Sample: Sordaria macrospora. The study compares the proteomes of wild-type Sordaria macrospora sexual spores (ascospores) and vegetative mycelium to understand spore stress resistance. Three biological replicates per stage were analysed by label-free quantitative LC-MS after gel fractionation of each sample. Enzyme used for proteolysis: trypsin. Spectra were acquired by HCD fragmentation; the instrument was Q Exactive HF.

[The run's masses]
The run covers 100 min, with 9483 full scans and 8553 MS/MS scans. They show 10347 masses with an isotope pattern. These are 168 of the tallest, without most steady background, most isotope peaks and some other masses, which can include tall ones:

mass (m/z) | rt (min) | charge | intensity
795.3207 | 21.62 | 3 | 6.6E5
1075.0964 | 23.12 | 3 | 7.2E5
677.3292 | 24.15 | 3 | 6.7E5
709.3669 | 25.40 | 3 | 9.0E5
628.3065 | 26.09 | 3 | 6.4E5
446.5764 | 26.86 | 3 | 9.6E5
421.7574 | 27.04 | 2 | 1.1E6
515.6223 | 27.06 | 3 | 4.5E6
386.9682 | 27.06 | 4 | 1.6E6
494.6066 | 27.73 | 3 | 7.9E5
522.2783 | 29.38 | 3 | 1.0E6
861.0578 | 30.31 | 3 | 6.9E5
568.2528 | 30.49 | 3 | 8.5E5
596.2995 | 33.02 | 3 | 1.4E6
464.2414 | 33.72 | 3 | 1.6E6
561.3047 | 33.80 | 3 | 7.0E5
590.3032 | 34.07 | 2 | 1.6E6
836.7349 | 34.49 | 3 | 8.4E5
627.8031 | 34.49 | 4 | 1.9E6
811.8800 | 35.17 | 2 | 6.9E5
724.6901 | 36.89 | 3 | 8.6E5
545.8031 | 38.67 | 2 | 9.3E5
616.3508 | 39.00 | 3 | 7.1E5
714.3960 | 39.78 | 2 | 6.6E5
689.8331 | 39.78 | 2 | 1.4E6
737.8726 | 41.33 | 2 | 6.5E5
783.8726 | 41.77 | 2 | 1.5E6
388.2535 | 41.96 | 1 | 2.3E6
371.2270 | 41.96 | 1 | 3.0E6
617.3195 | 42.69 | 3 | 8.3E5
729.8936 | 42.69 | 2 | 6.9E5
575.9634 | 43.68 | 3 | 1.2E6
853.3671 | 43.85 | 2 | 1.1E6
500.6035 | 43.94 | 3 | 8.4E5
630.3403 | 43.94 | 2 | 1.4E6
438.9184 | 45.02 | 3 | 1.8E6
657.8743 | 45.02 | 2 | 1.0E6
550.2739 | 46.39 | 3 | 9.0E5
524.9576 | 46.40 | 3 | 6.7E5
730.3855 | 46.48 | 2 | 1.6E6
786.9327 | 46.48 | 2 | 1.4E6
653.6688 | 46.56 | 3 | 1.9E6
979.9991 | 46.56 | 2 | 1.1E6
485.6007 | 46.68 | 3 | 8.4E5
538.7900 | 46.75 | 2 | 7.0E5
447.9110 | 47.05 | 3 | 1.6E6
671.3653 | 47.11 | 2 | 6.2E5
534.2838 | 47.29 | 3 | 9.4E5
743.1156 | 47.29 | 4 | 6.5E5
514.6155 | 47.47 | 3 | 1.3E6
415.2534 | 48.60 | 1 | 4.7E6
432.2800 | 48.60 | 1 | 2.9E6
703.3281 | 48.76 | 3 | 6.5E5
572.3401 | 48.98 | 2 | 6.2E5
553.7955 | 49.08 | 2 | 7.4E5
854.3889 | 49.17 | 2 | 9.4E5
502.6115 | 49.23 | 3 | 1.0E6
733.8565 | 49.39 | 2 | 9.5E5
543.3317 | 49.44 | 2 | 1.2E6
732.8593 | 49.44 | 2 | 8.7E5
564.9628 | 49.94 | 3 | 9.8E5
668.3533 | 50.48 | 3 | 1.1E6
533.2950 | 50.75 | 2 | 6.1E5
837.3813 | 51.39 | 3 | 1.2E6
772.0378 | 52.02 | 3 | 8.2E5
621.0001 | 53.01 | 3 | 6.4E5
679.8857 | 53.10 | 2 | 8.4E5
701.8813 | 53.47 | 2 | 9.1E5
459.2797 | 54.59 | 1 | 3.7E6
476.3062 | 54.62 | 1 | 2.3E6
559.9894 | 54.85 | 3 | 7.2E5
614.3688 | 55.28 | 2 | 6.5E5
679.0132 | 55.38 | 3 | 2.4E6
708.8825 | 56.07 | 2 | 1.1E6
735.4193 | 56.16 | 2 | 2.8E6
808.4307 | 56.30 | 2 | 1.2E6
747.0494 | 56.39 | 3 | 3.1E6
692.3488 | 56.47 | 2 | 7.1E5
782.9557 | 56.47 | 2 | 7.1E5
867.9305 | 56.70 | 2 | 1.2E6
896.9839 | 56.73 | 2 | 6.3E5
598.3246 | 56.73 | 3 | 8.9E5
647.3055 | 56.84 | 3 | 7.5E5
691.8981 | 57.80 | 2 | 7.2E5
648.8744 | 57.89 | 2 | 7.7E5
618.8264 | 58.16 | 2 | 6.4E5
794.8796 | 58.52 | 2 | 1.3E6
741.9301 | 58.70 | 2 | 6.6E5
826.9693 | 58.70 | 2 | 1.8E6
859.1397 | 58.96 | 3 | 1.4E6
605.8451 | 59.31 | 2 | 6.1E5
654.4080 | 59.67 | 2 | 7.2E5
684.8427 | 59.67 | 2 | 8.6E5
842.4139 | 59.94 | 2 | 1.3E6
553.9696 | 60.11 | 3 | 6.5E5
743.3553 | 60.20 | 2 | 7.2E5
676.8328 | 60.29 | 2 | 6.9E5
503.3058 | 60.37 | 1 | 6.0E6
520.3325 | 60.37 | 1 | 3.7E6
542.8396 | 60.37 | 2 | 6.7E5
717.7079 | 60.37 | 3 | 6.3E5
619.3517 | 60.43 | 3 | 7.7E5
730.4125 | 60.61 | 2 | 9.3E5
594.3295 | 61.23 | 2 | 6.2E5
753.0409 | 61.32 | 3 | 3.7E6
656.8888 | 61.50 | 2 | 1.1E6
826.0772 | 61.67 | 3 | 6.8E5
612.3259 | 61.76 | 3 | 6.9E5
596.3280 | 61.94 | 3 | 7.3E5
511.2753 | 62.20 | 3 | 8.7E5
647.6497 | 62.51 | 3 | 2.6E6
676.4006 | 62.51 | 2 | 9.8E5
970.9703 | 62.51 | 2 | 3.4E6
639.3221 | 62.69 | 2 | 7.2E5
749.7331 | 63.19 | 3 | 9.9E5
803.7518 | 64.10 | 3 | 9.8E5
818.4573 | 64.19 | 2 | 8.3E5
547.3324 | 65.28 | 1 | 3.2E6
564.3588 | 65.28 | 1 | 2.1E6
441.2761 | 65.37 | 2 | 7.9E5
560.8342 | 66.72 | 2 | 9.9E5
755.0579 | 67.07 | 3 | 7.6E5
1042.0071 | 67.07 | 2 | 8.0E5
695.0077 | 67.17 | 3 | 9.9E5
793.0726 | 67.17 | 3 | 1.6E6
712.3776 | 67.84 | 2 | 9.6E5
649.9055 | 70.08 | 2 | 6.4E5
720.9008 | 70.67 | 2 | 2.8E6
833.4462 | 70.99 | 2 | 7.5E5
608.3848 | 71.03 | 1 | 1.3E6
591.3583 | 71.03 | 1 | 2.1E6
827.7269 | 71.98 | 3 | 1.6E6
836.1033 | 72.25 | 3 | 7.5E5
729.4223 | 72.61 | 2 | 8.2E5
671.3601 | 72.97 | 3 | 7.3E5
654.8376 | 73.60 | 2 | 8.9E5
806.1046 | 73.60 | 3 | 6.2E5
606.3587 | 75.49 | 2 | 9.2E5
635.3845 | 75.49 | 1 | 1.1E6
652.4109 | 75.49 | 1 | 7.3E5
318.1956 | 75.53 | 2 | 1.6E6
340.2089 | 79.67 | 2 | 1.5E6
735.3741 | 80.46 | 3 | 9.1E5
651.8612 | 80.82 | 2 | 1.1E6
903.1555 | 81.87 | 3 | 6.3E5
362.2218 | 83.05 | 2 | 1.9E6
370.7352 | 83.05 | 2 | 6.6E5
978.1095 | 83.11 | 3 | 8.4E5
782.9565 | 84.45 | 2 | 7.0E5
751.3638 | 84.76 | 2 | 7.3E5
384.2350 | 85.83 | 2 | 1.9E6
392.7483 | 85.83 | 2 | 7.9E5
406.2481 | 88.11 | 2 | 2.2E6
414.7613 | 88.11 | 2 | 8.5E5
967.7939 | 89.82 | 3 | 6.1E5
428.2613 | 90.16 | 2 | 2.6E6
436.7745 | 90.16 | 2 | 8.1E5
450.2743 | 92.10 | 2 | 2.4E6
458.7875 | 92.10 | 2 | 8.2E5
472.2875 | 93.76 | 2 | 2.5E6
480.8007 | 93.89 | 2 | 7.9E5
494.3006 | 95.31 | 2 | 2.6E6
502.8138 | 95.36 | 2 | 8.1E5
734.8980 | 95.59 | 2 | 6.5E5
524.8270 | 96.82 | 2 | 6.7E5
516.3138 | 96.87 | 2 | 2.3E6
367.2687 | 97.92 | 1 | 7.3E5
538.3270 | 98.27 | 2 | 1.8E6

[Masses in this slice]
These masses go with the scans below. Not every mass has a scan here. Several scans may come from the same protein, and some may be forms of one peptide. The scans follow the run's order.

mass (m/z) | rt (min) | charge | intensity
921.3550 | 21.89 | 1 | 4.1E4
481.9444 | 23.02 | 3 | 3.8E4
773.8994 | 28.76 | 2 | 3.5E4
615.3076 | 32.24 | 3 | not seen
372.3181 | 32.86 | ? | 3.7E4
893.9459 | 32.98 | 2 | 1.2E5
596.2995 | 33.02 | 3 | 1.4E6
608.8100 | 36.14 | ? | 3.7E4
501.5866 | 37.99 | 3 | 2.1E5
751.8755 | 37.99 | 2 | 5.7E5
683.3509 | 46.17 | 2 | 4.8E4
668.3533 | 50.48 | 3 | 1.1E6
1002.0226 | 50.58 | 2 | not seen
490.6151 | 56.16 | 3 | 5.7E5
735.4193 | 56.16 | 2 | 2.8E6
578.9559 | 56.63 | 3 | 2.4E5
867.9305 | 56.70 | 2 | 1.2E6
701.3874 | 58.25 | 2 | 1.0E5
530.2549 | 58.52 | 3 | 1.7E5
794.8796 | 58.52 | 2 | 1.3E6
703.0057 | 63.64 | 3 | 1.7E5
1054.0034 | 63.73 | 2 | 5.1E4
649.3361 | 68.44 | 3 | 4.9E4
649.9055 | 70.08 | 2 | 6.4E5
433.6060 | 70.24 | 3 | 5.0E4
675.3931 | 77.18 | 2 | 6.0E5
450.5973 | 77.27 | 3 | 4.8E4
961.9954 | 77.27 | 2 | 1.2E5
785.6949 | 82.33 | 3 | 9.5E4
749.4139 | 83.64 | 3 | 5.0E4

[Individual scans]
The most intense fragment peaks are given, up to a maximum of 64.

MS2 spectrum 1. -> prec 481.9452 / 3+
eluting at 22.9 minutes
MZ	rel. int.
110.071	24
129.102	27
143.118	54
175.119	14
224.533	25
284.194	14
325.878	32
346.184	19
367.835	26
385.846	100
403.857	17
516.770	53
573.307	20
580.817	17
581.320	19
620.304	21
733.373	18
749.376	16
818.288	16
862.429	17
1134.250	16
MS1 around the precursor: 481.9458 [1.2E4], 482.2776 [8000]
ID: KGIIGLEIHHGNR
Match probability: 99%
Peaks accounted for:
imm. H: 110.071
y1: 175.119
y3: 346.184
y9^2: 516.770
y10^2: 573.307
y5: 620.304
y7: 862.429

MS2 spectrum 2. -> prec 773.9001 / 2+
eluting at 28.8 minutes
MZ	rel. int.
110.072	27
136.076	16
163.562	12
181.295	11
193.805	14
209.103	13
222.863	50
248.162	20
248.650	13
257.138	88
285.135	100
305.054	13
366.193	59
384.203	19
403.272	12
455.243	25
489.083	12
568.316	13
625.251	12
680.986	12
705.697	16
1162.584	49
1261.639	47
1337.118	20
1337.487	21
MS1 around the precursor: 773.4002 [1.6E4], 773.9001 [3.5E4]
ID: unknown

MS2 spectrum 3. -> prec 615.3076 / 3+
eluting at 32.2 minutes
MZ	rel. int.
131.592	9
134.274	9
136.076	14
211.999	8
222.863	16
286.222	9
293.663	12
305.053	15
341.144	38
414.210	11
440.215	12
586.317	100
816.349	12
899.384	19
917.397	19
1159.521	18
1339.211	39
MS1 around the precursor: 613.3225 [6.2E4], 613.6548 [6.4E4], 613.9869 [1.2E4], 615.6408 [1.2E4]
ID: YIHSE(cam)ETLEVPENVK
Match probability: 15%
Competing matches: YIHSEE(cam)TLEVPENVK (15%); YIH(cam)SEETLEVPENVK (5%); anything else (65%)
Same sequence; the site is what is uncertain.
Peaks accounted for (first sequence):
imm. Y: 136.076
y5^2: 293.663
internal-PEN: 341.144
b3: 414.210
internal-VPEN: 440.215
y5: 586.317
b6: 816.349
b7-H2O: 899.384
b7: 917.397
b9: 1159.521

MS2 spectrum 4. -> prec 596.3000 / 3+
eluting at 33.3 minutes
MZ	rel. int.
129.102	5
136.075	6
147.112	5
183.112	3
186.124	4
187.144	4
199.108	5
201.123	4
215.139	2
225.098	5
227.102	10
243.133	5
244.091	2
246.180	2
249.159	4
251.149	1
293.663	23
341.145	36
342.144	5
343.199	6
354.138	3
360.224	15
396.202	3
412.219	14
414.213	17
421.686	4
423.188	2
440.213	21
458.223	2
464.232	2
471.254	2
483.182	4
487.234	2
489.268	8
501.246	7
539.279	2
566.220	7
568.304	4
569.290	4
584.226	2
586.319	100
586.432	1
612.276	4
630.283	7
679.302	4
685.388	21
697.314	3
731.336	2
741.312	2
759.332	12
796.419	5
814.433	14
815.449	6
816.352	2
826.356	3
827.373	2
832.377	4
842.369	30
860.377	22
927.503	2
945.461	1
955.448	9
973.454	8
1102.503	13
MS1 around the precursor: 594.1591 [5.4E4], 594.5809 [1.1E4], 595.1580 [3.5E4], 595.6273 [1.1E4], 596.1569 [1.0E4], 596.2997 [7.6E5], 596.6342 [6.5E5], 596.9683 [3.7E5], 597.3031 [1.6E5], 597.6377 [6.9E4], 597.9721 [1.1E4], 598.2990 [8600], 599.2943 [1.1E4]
ID: YIHSEETLEVPENVK
Match probability: 99%
Peaks accounted for:
y1-H2O: 129.102
imm. Y: 136.075
y1: 147.112
internal-TL-CO: 187.144
internal-PE-CO: 199.108
internal-TL: 215.139
internal-HS: 225.098
internal-PE: 227.102
internal-LE: 243.133
internal-EN: 244.091
y2: 246.180
a2: 249.159
internal-IH: 251.149
y5^2: 293.663
internal-PEN: 341.145
y6^2: 343.199
internal-HSE: 354.138
y3: 360.224
b3-H2O: 396.202
b3: 414.213
b7-H2O^2: 421.686
internal-VPEN: 440.213
y4-H2O: 471.254
internal-HSEE: 483.182
b8^2: 487.234
y4: 489.268
b4: 501.246
y5-H2O: 568.304
y5-NH3: 569.290
y5: 586.319
b5-H2O: 612.276
b5: 630.283
y6: 685.388
a6: 731.336
b6-H2O: 741.312
b6: 759.332
y7-H2O: 796.419
y7: 814.433
a7: 832.377
b7-H2O: 842.369
b7: 860.377
y8: 927.503
a8: 945.461
b8-H2O: 955.448
b8: 973.454
b9: 1102.503

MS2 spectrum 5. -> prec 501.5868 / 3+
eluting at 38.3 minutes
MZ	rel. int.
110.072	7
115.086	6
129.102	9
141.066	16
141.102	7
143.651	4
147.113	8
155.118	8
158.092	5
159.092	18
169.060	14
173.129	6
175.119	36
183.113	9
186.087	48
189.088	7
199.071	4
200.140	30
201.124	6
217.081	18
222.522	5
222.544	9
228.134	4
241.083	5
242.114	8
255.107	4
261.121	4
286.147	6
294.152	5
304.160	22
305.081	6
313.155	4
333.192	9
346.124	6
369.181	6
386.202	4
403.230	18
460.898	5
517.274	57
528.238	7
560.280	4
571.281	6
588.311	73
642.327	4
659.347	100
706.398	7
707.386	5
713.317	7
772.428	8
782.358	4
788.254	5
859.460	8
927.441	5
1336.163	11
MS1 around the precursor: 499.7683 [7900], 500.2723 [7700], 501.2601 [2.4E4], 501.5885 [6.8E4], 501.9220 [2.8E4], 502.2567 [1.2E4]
ID: ANLSEESLAANVER
Match probability: 99%
Peaks accounted for:
a2: 158.092
b2-NH3: 169.060
internal-LS-CO: 173.129
y1: 175.119
internal-LS-H2O: 183.113
b2: 186.087
internal-SE-CO: 189.088
internal-SE-H2O: 199.071
internal-NL-CO: 200.140
internal-LS: 201.124
internal-SE: 217.081
internal-NL: 228.134
y2-H2O: 286.147
y2: 304.160
internal-SEE: 346.124
b4-NH3: 369.181
b4: 386.202
y3: 403.230
y4: 517.274
y5-NH3: 571.281
y5: 588.311
y6-NH3: 642.327
y6: 659.347
b7-H2O: 713.317
y7: 772.428
y8: 859.460

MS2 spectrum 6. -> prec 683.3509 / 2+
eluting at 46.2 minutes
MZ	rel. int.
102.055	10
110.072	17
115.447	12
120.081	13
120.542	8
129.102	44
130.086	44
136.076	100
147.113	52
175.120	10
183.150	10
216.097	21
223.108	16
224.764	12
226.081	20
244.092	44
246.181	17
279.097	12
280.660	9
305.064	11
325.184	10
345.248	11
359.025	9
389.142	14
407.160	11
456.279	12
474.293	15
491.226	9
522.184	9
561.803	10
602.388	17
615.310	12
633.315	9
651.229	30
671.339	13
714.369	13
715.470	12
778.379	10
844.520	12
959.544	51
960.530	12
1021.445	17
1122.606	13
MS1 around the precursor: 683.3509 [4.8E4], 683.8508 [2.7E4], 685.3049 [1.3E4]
ID: (fo)-GASYDEIKEVVK
Match probability: 90%
Peaks accounted for:
imm. E: 102.055
y1-H2O: 129.102
y1-NH3: 130.086
imm. Y: 136.076
y1: 147.113
a3: 216.097
b3-H2O: 226.081
b3: 244.092
y2: 246.181
internal-YD: 279.097
y3: 345.248
b4-H2O: 389.142
b4: 407.160
y4-H2O: 456.279
y4: 474.293
b5: 522.184
y9^2: 561.803
y5: 602.388
b6: 651.229
y6: 715.470
y7: 844.520
y8: 959.544
b9: 1021.445
y9: 1122.606

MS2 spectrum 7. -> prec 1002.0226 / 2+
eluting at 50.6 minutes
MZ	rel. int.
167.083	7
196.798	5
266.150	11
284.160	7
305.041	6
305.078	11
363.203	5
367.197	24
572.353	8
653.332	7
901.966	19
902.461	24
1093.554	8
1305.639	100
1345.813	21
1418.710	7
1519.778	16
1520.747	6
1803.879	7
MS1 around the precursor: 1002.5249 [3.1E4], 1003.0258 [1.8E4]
ID: VTPSVTIPDDKYDALVNR
Match probability: 90%
Peaks accounted for:
internal-PSV-H2O: 266.150
internal-PSV: 284.160
b4-H2O: 367.197
y5: 572.353
y11^2: 653.332
y16^2: 901.966
y16^2 13C: 902.461
y9: 1093.554
y11: 1305.639
y12: 1418.710
y13: 1519.778

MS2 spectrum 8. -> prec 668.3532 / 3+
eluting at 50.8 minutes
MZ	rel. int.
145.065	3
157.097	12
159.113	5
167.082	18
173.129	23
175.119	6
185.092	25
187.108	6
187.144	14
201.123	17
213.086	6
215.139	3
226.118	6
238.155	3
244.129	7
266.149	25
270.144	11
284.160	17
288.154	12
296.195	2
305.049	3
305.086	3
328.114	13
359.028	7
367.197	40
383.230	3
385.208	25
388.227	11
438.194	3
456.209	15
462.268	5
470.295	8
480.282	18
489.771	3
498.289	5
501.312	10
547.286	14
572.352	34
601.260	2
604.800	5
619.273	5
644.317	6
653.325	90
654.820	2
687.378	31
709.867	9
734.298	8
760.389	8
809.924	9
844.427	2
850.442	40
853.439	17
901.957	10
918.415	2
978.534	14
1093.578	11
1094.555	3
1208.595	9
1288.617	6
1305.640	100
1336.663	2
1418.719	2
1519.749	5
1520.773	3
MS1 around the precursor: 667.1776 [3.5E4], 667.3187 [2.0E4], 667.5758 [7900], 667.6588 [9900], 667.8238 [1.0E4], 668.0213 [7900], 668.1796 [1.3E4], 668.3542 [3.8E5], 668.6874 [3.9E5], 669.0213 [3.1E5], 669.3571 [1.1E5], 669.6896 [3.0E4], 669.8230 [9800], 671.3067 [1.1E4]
The same neutral mass as scan 7, at another charge and at about the same time. The peaks in common include that scan's y5, y11, y11^2, y12 and y16^2.
ID: VTPSVTIPDDKYDALVNR
Match probability: 99%
Peaks accounted for:
internal-PS-CO: 157.097
internal-SV-CO: 159.113
internal-PS-H2O: 167.082
a2: 173.129
y1: 175.119
internal-PS: 185.092
internal-SV: 187.108
internal-TI-CO: 187.144
b2: 201.123
internal-PD: 213.086
internal-TI: 215.139
internal-DK: 244.129
internal-PSV-H2O: 266.149
internal-SVT-H2O: 270.144
internal-PSV: 284.160
internal-SVT: 288.154
internal-PDD: 328.114
b4-H2O: 367.197
b4: 385.208
y3: 388.227
internal-PDDK: 456.209
y8^2: 489.771
internal-PSVTI: 498.289
y4: 501.312
y9^2: 547.286
y5: 572.352
y10^2: 604.800
internal-PDDKY: 619.273
y11-H2O^2: 644.317
y11^2: 653.325
y6: 687.378
y12^2: 709.867
internal-PDDKYD: 734.298
y13^2: 760.389
y14^2: 809.924
y15-H2O^2: 844.427
y7: 850.442
y15^2: 853.439
y16^2: 901.957
y8: 978.534
y10: 1208.595
y11-NH3: 1288.617
y11: 1305.640
y12: 1418.719

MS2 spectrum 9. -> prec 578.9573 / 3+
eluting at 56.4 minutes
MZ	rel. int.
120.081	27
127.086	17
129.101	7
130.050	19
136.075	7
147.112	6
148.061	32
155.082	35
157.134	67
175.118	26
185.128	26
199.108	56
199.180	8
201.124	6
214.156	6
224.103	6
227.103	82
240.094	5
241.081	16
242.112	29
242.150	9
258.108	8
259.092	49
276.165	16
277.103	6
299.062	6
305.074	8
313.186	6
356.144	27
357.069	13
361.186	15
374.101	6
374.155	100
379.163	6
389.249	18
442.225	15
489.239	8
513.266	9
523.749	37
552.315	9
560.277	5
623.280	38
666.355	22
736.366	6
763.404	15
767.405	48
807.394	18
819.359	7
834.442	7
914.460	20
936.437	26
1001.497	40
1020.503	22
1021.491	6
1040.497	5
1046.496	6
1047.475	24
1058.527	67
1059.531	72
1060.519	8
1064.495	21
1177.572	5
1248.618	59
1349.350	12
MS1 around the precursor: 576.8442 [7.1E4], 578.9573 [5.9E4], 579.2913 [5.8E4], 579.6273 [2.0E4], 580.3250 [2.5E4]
ID: AIQEAIHAGEIDIPEE
Match probability: 99%
Peaks accounted for:
y1-H2O: 130.050
y1: 148.061
a2: 157.134
b2: 185.128
internal-AGE: 258.108
y2-H2O: 259.092
y2: 277.103
b3: 313.186
y3-H2O: 356.144
y3: 374.155
b4: 442.225
b5: 513.266
b7: 763.404
b8: 834.442
b10: 1020.503
b12: 1248.618

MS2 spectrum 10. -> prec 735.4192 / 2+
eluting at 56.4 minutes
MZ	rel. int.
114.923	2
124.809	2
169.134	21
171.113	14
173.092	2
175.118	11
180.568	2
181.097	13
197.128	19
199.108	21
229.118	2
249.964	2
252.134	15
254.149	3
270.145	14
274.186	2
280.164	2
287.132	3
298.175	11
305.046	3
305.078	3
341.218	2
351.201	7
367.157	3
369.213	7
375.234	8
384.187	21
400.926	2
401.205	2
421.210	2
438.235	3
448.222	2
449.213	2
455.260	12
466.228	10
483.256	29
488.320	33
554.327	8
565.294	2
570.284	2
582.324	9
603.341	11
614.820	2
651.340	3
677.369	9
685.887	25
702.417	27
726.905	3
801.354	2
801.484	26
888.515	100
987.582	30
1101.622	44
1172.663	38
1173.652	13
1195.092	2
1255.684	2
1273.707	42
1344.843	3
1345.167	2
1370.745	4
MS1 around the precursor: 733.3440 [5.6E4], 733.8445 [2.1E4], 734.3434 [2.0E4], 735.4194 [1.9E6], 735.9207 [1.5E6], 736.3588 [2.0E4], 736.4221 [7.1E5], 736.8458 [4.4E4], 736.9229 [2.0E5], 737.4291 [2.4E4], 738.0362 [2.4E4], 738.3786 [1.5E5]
ID: VPTANVSVVDLTVR
Match probability: 99%
Peaks accounted for:
a2: 169.134
internal-PT-CO: 171.113
internal-TA: 173.092
y1: 175.118
internal-PT-H2O: 181.097
b2: 197.128
internal-PT: 199.108
internal-DL: 229.118
internal-PTA-H2O: 252.134
internal-PTA: 270.145
y2: 274.186
b3-H2O: 280.164
internal-TAN: 287.132
b3: 298.175
a4: 341.218
b4-H2O: 351.201
b4: 369.213
y3: 375.234
internal-PTAN: 384.187
internal-SVVD: 401.205
a5: 455.260
b5-NH3: 466.228
b5: 483.256
y4: 488.320
a6: 554.327
b6-NH3: 565.294
internal-PTANVS: 570.284
b6: 582.324
y5: 603.341
b7-H2O: 651.340
y13-NH3^2: 677.369
y13^2: 685.887
y6: 702.417
precursor-NH3^2: 726.905
y7: 801.484
y8: 888.515
y9: 987.582
y10: 1101.622
y11: 1172.663
y12-H2O: 1255.684
y12: 1273.707

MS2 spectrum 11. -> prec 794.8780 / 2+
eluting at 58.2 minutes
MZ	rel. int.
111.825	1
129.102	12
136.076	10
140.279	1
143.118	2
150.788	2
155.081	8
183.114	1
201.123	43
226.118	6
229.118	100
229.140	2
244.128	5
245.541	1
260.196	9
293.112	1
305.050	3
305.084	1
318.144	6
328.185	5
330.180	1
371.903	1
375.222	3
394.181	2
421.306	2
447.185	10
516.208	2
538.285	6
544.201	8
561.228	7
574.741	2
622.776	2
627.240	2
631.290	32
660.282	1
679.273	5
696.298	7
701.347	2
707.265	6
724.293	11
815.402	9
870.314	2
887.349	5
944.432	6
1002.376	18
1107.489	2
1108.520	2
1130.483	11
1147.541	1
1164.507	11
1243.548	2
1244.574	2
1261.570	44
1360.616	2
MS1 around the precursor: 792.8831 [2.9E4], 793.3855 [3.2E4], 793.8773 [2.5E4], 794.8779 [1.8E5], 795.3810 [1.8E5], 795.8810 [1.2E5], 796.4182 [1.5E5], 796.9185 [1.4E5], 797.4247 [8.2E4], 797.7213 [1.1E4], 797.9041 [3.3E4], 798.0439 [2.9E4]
ID: VEVPGYENYYDKL
Match probability: 99%
Peaks accounted for:
imm. Y: 136.076
internal-PG: 155.081
a2: 201.123
b2: 229.118
internal-DK: 244.128
y2: 260.196
internal-YE: 293.112
internal-PGY: 318.144
b3: 328.185
y3: 375.222
internal-PGYE: 447.185
y4: 538.285
internal-PGYEN: 561.228
y10-NH3^2: 622.776
y10^2: 631.290
y5: 701.347
internal-PGYENY: 724.293
y7: 944.432
y8: 1107.489
y9: 1164.507
y10-H2O: 1243.548
y10: 1261.570

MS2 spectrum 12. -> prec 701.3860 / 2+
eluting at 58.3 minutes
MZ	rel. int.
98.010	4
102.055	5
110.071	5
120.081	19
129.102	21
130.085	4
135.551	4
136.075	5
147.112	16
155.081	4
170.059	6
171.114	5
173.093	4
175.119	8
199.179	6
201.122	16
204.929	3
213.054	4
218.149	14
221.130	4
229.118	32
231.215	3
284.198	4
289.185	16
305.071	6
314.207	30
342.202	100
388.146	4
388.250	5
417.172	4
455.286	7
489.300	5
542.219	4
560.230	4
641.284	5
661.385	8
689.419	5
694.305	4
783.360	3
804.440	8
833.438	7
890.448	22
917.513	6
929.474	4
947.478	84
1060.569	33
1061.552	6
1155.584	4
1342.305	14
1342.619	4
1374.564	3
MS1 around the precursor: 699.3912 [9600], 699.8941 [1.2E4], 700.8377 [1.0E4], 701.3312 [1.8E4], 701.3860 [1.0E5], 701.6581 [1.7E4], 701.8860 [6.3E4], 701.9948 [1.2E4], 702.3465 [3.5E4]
ID: (fo)-TVIIGGGDTATVAAK
Match probability: 80%
Competing matches: anything else (20%)
Peaks accounted for:
a1: 102.055
y1-H2O: 129.102
y1-NH3: 130.085
y1: 147.112
internal-TA-H2O: 155.081
internal-IG: 171.114
internal-TA: 173.093
a2: 201.122
y2: 218.149
b2: 229.118
internal-IIG: 284.198
y3: 289.185
a3: 314.207
b3: 342.202
y4: 388.250
b4: 455.286
y5: 489.300
y7: 661.385
y9: 833.438
y10: 890.448
y11-H2O: 929.474
y11: 947.478
y12: 1060.569

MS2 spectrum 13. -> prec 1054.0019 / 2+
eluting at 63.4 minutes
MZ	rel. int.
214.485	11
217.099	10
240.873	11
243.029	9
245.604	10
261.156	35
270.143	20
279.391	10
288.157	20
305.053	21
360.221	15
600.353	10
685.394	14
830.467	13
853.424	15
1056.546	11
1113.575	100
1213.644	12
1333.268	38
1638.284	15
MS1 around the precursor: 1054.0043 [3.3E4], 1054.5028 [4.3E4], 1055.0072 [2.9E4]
ID: SVTFANDC(cam)VGPEVEEIVNK
Match probability: 90%
Peaks accounted for:
y2: 261.156
b3-H2O: 270.143
b3: 288.157
y3: 360.221
y7: 830.467
y9: 1056.546
y10: 1113.575

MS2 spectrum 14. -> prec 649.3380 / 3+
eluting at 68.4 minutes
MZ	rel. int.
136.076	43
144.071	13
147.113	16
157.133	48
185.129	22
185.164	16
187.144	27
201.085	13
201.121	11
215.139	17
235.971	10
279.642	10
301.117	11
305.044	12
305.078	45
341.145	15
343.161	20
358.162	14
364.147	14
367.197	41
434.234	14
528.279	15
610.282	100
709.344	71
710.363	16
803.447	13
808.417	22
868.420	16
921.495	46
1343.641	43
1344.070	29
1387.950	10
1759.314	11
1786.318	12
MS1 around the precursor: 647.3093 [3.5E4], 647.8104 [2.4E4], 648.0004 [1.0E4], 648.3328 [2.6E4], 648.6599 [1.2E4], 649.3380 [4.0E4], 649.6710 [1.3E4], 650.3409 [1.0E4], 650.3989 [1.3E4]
ID: ALAEYYNTVLVVGGEGYK
Match probability: 90%
Peaks accounted for:
imm. Y: 136.076
y1: 147.113
a2: 157.133
b2: 185.129
internal-AE: 201.085
internal-TV: 201.121
internal-VGGE: 343.161
internal-AEY: 364.147
y3: 367.197
y6: 610.282
y7: 709.344
y8: 808.417
y9: 921.495

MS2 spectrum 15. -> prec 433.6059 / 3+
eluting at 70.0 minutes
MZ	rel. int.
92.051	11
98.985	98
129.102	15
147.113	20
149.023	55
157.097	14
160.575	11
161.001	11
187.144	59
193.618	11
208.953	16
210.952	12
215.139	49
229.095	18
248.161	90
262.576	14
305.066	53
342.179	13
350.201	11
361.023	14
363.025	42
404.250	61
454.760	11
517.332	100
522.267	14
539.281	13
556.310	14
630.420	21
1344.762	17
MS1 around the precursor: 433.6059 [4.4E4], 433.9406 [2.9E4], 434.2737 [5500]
ID: TLINNLIIGVTK
Match probability: 99%
Peaks accounted for:
y1-H2O: 129.102
y1: 147.113
internal-GV: 157.097
a2: 187.144
b2: 215.139
internal-NN: 229.095
y2: 248.161
internal-INN: 342.179
y4: 404.250
y5: 517.332
b5-NH3: 539.281
b5: 556.310
y6: 630.420

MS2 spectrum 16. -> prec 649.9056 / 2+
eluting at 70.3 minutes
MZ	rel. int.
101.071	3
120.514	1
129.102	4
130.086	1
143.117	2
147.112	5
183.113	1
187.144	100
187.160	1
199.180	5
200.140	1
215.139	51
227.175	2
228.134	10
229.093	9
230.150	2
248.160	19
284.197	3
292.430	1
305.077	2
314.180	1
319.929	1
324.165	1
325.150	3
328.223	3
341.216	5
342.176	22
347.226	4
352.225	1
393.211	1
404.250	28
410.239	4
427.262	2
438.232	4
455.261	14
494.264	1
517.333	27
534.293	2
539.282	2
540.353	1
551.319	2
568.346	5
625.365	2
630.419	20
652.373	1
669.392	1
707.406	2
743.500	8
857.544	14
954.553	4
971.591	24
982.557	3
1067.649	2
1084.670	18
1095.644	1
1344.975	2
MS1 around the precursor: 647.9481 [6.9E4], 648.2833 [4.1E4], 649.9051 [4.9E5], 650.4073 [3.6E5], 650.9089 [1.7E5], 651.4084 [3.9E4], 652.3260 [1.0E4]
The same neutral mass as scan 15, at another charge and at about the same time. Recurring here: scan 15's b2, y1, y2, y4, y5 and y6.
ID: TLINNLIIGVTK
Match probability: 99%
Peaks accounted for:
y1-H2O: 129.102
y1-NH3: 130.086
y1: 147.112
a2: 187.144
internal-LI-CO: 199.180
internal-IN-CO: 200.140
b2: 215.139
internal-LI: 227.175
internal-IN: 228.134
internal-NN: 229.093
y2-H2O: 230.150
y2: 248.160
internal-IIG: 284.197
b3: 328.223
internal-LIN: 341.216
internal-INN: 342.176
y3: 347.226
y4: 404.250
internal-LINN: 455.261
y5: 517.333
b5-NH3: 539.282
y6: 630.419
b6: 669.392
y7: 743.500
y8: 857.544
y9-NH3: 954.553
y9: 971.591
y10-NH3: 1067.649
y10: 1084.670

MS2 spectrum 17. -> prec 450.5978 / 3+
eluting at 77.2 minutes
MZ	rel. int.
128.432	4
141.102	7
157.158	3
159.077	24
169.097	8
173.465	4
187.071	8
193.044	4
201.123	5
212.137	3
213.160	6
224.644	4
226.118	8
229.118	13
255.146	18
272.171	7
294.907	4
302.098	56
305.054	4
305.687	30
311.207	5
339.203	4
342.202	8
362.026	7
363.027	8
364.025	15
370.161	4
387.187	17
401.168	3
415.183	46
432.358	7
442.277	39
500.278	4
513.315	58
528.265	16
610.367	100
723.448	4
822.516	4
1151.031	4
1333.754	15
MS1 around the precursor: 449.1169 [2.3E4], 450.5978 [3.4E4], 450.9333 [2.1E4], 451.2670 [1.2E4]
ID: DADIIVIPAGIPR
Match probability: 99%
Peaks accounted for:
internal-PA-CO: 141.102
a2: 159.077
internal-PA: 169.097
b2: 187.071
internal-DI-CO: 201.123
internal-IV: 213.160
internal-PAG: 226.118
internal-DI: 229.118
y2-NH3: 255.146
y2: 272.171
b3: 302.098
y6^2: 305.687
internal-IPAG: 339.203
internal-DII: 342.202
a4: 387.187
b4: 415.183
y4: 442.277
y5: 513.315
b5: 528.265
y6: 610.367
y7: 723.448
y8: 822.516

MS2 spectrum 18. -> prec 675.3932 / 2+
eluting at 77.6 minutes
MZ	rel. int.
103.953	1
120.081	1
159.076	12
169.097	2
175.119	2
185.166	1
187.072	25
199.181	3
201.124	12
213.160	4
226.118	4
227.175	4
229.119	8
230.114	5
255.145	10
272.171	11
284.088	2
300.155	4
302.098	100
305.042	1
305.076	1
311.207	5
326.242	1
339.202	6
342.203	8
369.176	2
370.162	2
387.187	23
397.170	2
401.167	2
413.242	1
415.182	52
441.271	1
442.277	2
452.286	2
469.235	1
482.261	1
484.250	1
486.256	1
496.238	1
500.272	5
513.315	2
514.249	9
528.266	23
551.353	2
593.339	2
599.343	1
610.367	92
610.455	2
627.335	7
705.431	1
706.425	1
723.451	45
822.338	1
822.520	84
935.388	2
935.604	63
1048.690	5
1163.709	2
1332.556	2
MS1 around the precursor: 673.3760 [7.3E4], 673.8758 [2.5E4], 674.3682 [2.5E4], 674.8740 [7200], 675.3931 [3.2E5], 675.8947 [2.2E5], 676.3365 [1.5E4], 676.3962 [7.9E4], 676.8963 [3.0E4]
The same neutral mass as scan 17, at another charge and at about the same time. Shared peaks include that scan's b4, b5, y2, y4, y5, y6, y7 and y8.
ID: DADIIVIPAGIPR
Match probability: 99%
Peaks accounted for:
a2: 159.076
internal-PA: 169.097
y1: 175.119
internal-IV-CO: 185.166
b2: 187.072
internal-II-CO: 199.181
internal-DI-CO: 201.124
internal-IV: 213.160
internal-PAG: 226.118
internal-II: 227.175
internal-DI: 229.119
y2-NH3: 255.145
y2: 272.171
b3-H2O: 284.088
internal-ADI: 300.155
b3: 302.098
internal-IIV: 326.242
internal-IPAG: 339.202
internal-DII: 342.203
a4: 387.187
b4-H2O: 397.170
internal-ADII: 413.242
b4: 415.182
internal-DIIV: 441.271
y4: 442.277
a5: 500.272
y5: 513.315
b5: 528.266
y6-NH3: 593.339
a6: 599.343
y6: 610.367
b6: 627.335
y7-NH3: 706.425
y7: 723.451
y8: 822.520
y9: 935.604
y10: 1048.690
y11: 1163.709

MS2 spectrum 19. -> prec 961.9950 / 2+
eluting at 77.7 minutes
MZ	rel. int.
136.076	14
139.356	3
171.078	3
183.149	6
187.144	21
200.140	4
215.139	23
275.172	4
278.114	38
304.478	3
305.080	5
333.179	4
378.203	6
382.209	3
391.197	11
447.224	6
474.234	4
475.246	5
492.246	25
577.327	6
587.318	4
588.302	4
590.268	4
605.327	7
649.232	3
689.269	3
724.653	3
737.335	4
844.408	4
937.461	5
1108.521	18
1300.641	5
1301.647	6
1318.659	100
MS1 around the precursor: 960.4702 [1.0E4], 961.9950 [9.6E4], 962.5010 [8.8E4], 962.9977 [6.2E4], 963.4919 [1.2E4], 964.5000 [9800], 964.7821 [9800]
ID: TLYNIPIGNSLFDEAGAK
Match probability: 99%
Peaks accounted for:
imm. Y: 136.076
a2: 187.144
y2-H2O: 200.140
b2: 215.139
y3: 275.172
internal-YN: 278.114
b3: 378.203
internal-PIGN: 382.209
internal-LYN: 391.197
b4-H2O: 474.234
y5: 475.246
b4: 492.246
b5-H2O: 587.318
b5-NH3: 588.302
y6: 590.268
b5: 605.327
y7: 737.335
y9: 937.461
y11: 1108.521
y13-H2O: 1300.641
y13-NH3: 1301.647
y13: 1318.659

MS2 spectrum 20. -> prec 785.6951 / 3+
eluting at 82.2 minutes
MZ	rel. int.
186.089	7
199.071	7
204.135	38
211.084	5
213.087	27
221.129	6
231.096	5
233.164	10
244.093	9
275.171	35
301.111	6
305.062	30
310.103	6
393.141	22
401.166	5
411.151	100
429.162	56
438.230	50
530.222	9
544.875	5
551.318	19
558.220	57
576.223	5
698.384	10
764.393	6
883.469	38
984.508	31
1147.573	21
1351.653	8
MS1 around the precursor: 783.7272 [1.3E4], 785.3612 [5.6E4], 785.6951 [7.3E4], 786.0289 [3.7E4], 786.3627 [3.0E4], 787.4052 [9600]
ID: QSETFIANEGMYTGQFIYAGK
Match probability: 90%
Peaks accounted for:
b2-NH3: 199.071
y2: 204.135
internal-ET-H2O: 213.087
internal-ET: 231.096
internal-NE: 244.093
y3: 275.171
internal-NEG: 301.111
b4-NH3: 429.162
y4: 438.230
y5: 551.318
b5-NH3: 576.223
y6: 698.384
y8: 883.469
y9: 984.508
y10: 1147.573

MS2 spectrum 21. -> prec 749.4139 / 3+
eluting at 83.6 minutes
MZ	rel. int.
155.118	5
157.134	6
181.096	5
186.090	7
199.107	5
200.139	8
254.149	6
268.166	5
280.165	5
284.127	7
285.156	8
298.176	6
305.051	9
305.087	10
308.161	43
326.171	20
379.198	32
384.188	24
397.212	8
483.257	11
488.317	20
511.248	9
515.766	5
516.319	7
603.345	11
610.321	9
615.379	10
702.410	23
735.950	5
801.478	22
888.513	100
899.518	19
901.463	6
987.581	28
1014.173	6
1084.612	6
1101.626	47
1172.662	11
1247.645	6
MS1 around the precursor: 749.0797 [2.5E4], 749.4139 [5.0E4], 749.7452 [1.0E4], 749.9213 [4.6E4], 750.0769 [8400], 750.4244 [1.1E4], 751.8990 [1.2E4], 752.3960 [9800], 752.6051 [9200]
Relative to scan 10, the neutral mass is about 776.40 Da heavier. Shared peaks include scan 10's y4, y5, y6, y7, y8, y9, y10 and y11.
ID: LTGMSMRVPTANVSVVDLTVR
Match probability: 90%
Peaks accounted for:
internal-PT-H2O: 181.096
internal-PT: 199.107
b3-H2O: 254.149
internal-VPT-H2O: 280.165
internal-ANV: 285.156
internal-VPT: 298.176
internal-PTAN: 384.188
internal-PTANV: 483.257
y4: 488.317
y5: 603.345
y6: 702.410
y7: 801.478
y8: 888.513
y9: 987.581
y10: 1101.626
y11: 1172.662

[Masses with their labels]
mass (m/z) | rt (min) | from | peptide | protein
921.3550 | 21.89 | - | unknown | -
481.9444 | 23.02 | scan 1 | KGIIGLEIHHGNR | Large ribosomal subunit protein uL6 alpha-beta domain-containing protein (A0A8S9A2S4)
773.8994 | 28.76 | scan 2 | unknown | -
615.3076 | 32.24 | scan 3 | YIHSE(cam)ETLEVPENVK (only a guess) | Large ribosomal subunit protein uL6 alpha-beta domain-containing protein (A0A8S9A2S4), if the peptide is right
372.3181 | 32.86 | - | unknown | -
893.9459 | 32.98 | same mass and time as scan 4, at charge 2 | YIHSEETLEVPENVK | Large ribosomal subunit protein uL6 alpha-beta domain-containing protein (A0A8S9A2S4)
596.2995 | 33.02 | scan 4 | YIHSEETLEVPENVK | Large ribosomal subunit protein uL6 alpha-beta domain-containing protein (A0A8S9A2S4)
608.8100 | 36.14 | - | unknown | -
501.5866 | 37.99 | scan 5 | ANLSEESLAANVER | 60S ribosomal protein L13 (A0A8S8ZXY5)
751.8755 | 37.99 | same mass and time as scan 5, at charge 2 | ANLSEESLAANVER | 60S ribosomal protein L13 (A0A8S8ZXY5)
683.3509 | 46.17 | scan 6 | (fo)-GASYDEIKEVVK | GPD
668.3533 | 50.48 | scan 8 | VTPSVTIPDDKYDALVNR | Malate dehydrogenase (A0A8S8ZPP0)
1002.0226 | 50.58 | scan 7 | VTPSVTIPDDKYDALVNR | Malate dehydrogenase (A0A8S8ZPP0)
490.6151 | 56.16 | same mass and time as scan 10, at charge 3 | VPTANVSVVDLTVR | GPD
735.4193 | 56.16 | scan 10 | VPTANVSVVDLTVR | GPD
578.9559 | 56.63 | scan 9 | AIQEAIHAGEIDIPEE | 60S ribosomal protein L12 (A0A8S8ZKE5)
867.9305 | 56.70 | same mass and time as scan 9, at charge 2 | AIQEAIHAGEIDIPEE | 60S ribosomal protein L12 (A0A8S8ZKE5)
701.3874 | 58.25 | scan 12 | (fo)-TVIIGGGDTATVAAK (uncertain) | Phosphoglycerate kinase (A0A8S8ZW14), if the peptide is right
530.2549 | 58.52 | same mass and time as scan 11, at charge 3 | VEVPGYENYYDKL | Elongation factor 2 (A0A8S9A7J5)
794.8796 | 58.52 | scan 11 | VEVPGYENYYDKL | Elongation factor 2 (A0A8S9A7J5)
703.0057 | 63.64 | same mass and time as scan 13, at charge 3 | SVTFANDC(cam)VGPEVEEIVNK | Phosphoglycerate kinase (A0A8S8ZW14)
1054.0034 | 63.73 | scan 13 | SVTFANDC(cam)VGPEVEEIVNK | Phosphoglycerate kinase (A0A8S8ZW14)
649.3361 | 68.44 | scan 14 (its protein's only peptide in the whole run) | ALAEYYNTVLVVGGEGYK | HAD-superfamily hydrolase (A0A8S8ZQK8) (rests on one peptide)
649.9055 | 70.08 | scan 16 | TLINNLIIGVTK | Large ribosomal subunit protein uL6 alpha-beta domain-containing protein (A0A8S9A2S4)
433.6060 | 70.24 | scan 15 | TLINNLIIGVTK | Large ribosomal subunit protein uL6 alpha-beta domain-containing protein (A0A8S9A2S4)
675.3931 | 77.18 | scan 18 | DADIIVIPAGIPR | Malate dehydrogenase (A0A8S8ZPP0)
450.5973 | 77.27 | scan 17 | DADIIVIPAGIPR | Malate dehydrogenase (A0A8S8ZPP0)
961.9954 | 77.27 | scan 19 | TLYNIPIGNSLFDEAGAK | Phosphoglycerate kinase (A0A8S8ZW14)
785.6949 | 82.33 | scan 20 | QSETFIANEGMYTGQFIYAGK | 60S ribosomal protein L2 (A0A8S8ZX45)
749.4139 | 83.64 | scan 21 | LTGMSMRVPTANVSVVDLTVR | GPD

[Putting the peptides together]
- Scans 1, 4, 15 and 16: 3 peptides of Large ribosomal subunit protein uL6 alpha-beta domain-containing protein (SMACR_04274, A0A8S9A2S4). These scans cover residues 3-17, 50-62 and 73-84 of its 193 residues. Scan 3 may belong here too.
- Scans 6, 10 and 21: 3 peptides of Glyceraldehyde-3-phosphate dehydrogenase (GPD, Q8WZN0). These scans cover residues 227-247 and 251-262 of its 338 residues.
- Scans 7, 8, 17 and 18: 2 peptides of Malate dehydrogenase (SMACR_07106, A0A8S8ZPP0). These scans cover residues 70-82 and 191-208 of its 331 residues.
- Scans 13 and 19: 2 peptides of Phosphoglycerate kinase (SMACR_03048, A0A8S8ZW14). These scans cover residues 92-110 and 247-264 of its 418 residues. Scan 12 may belong here too.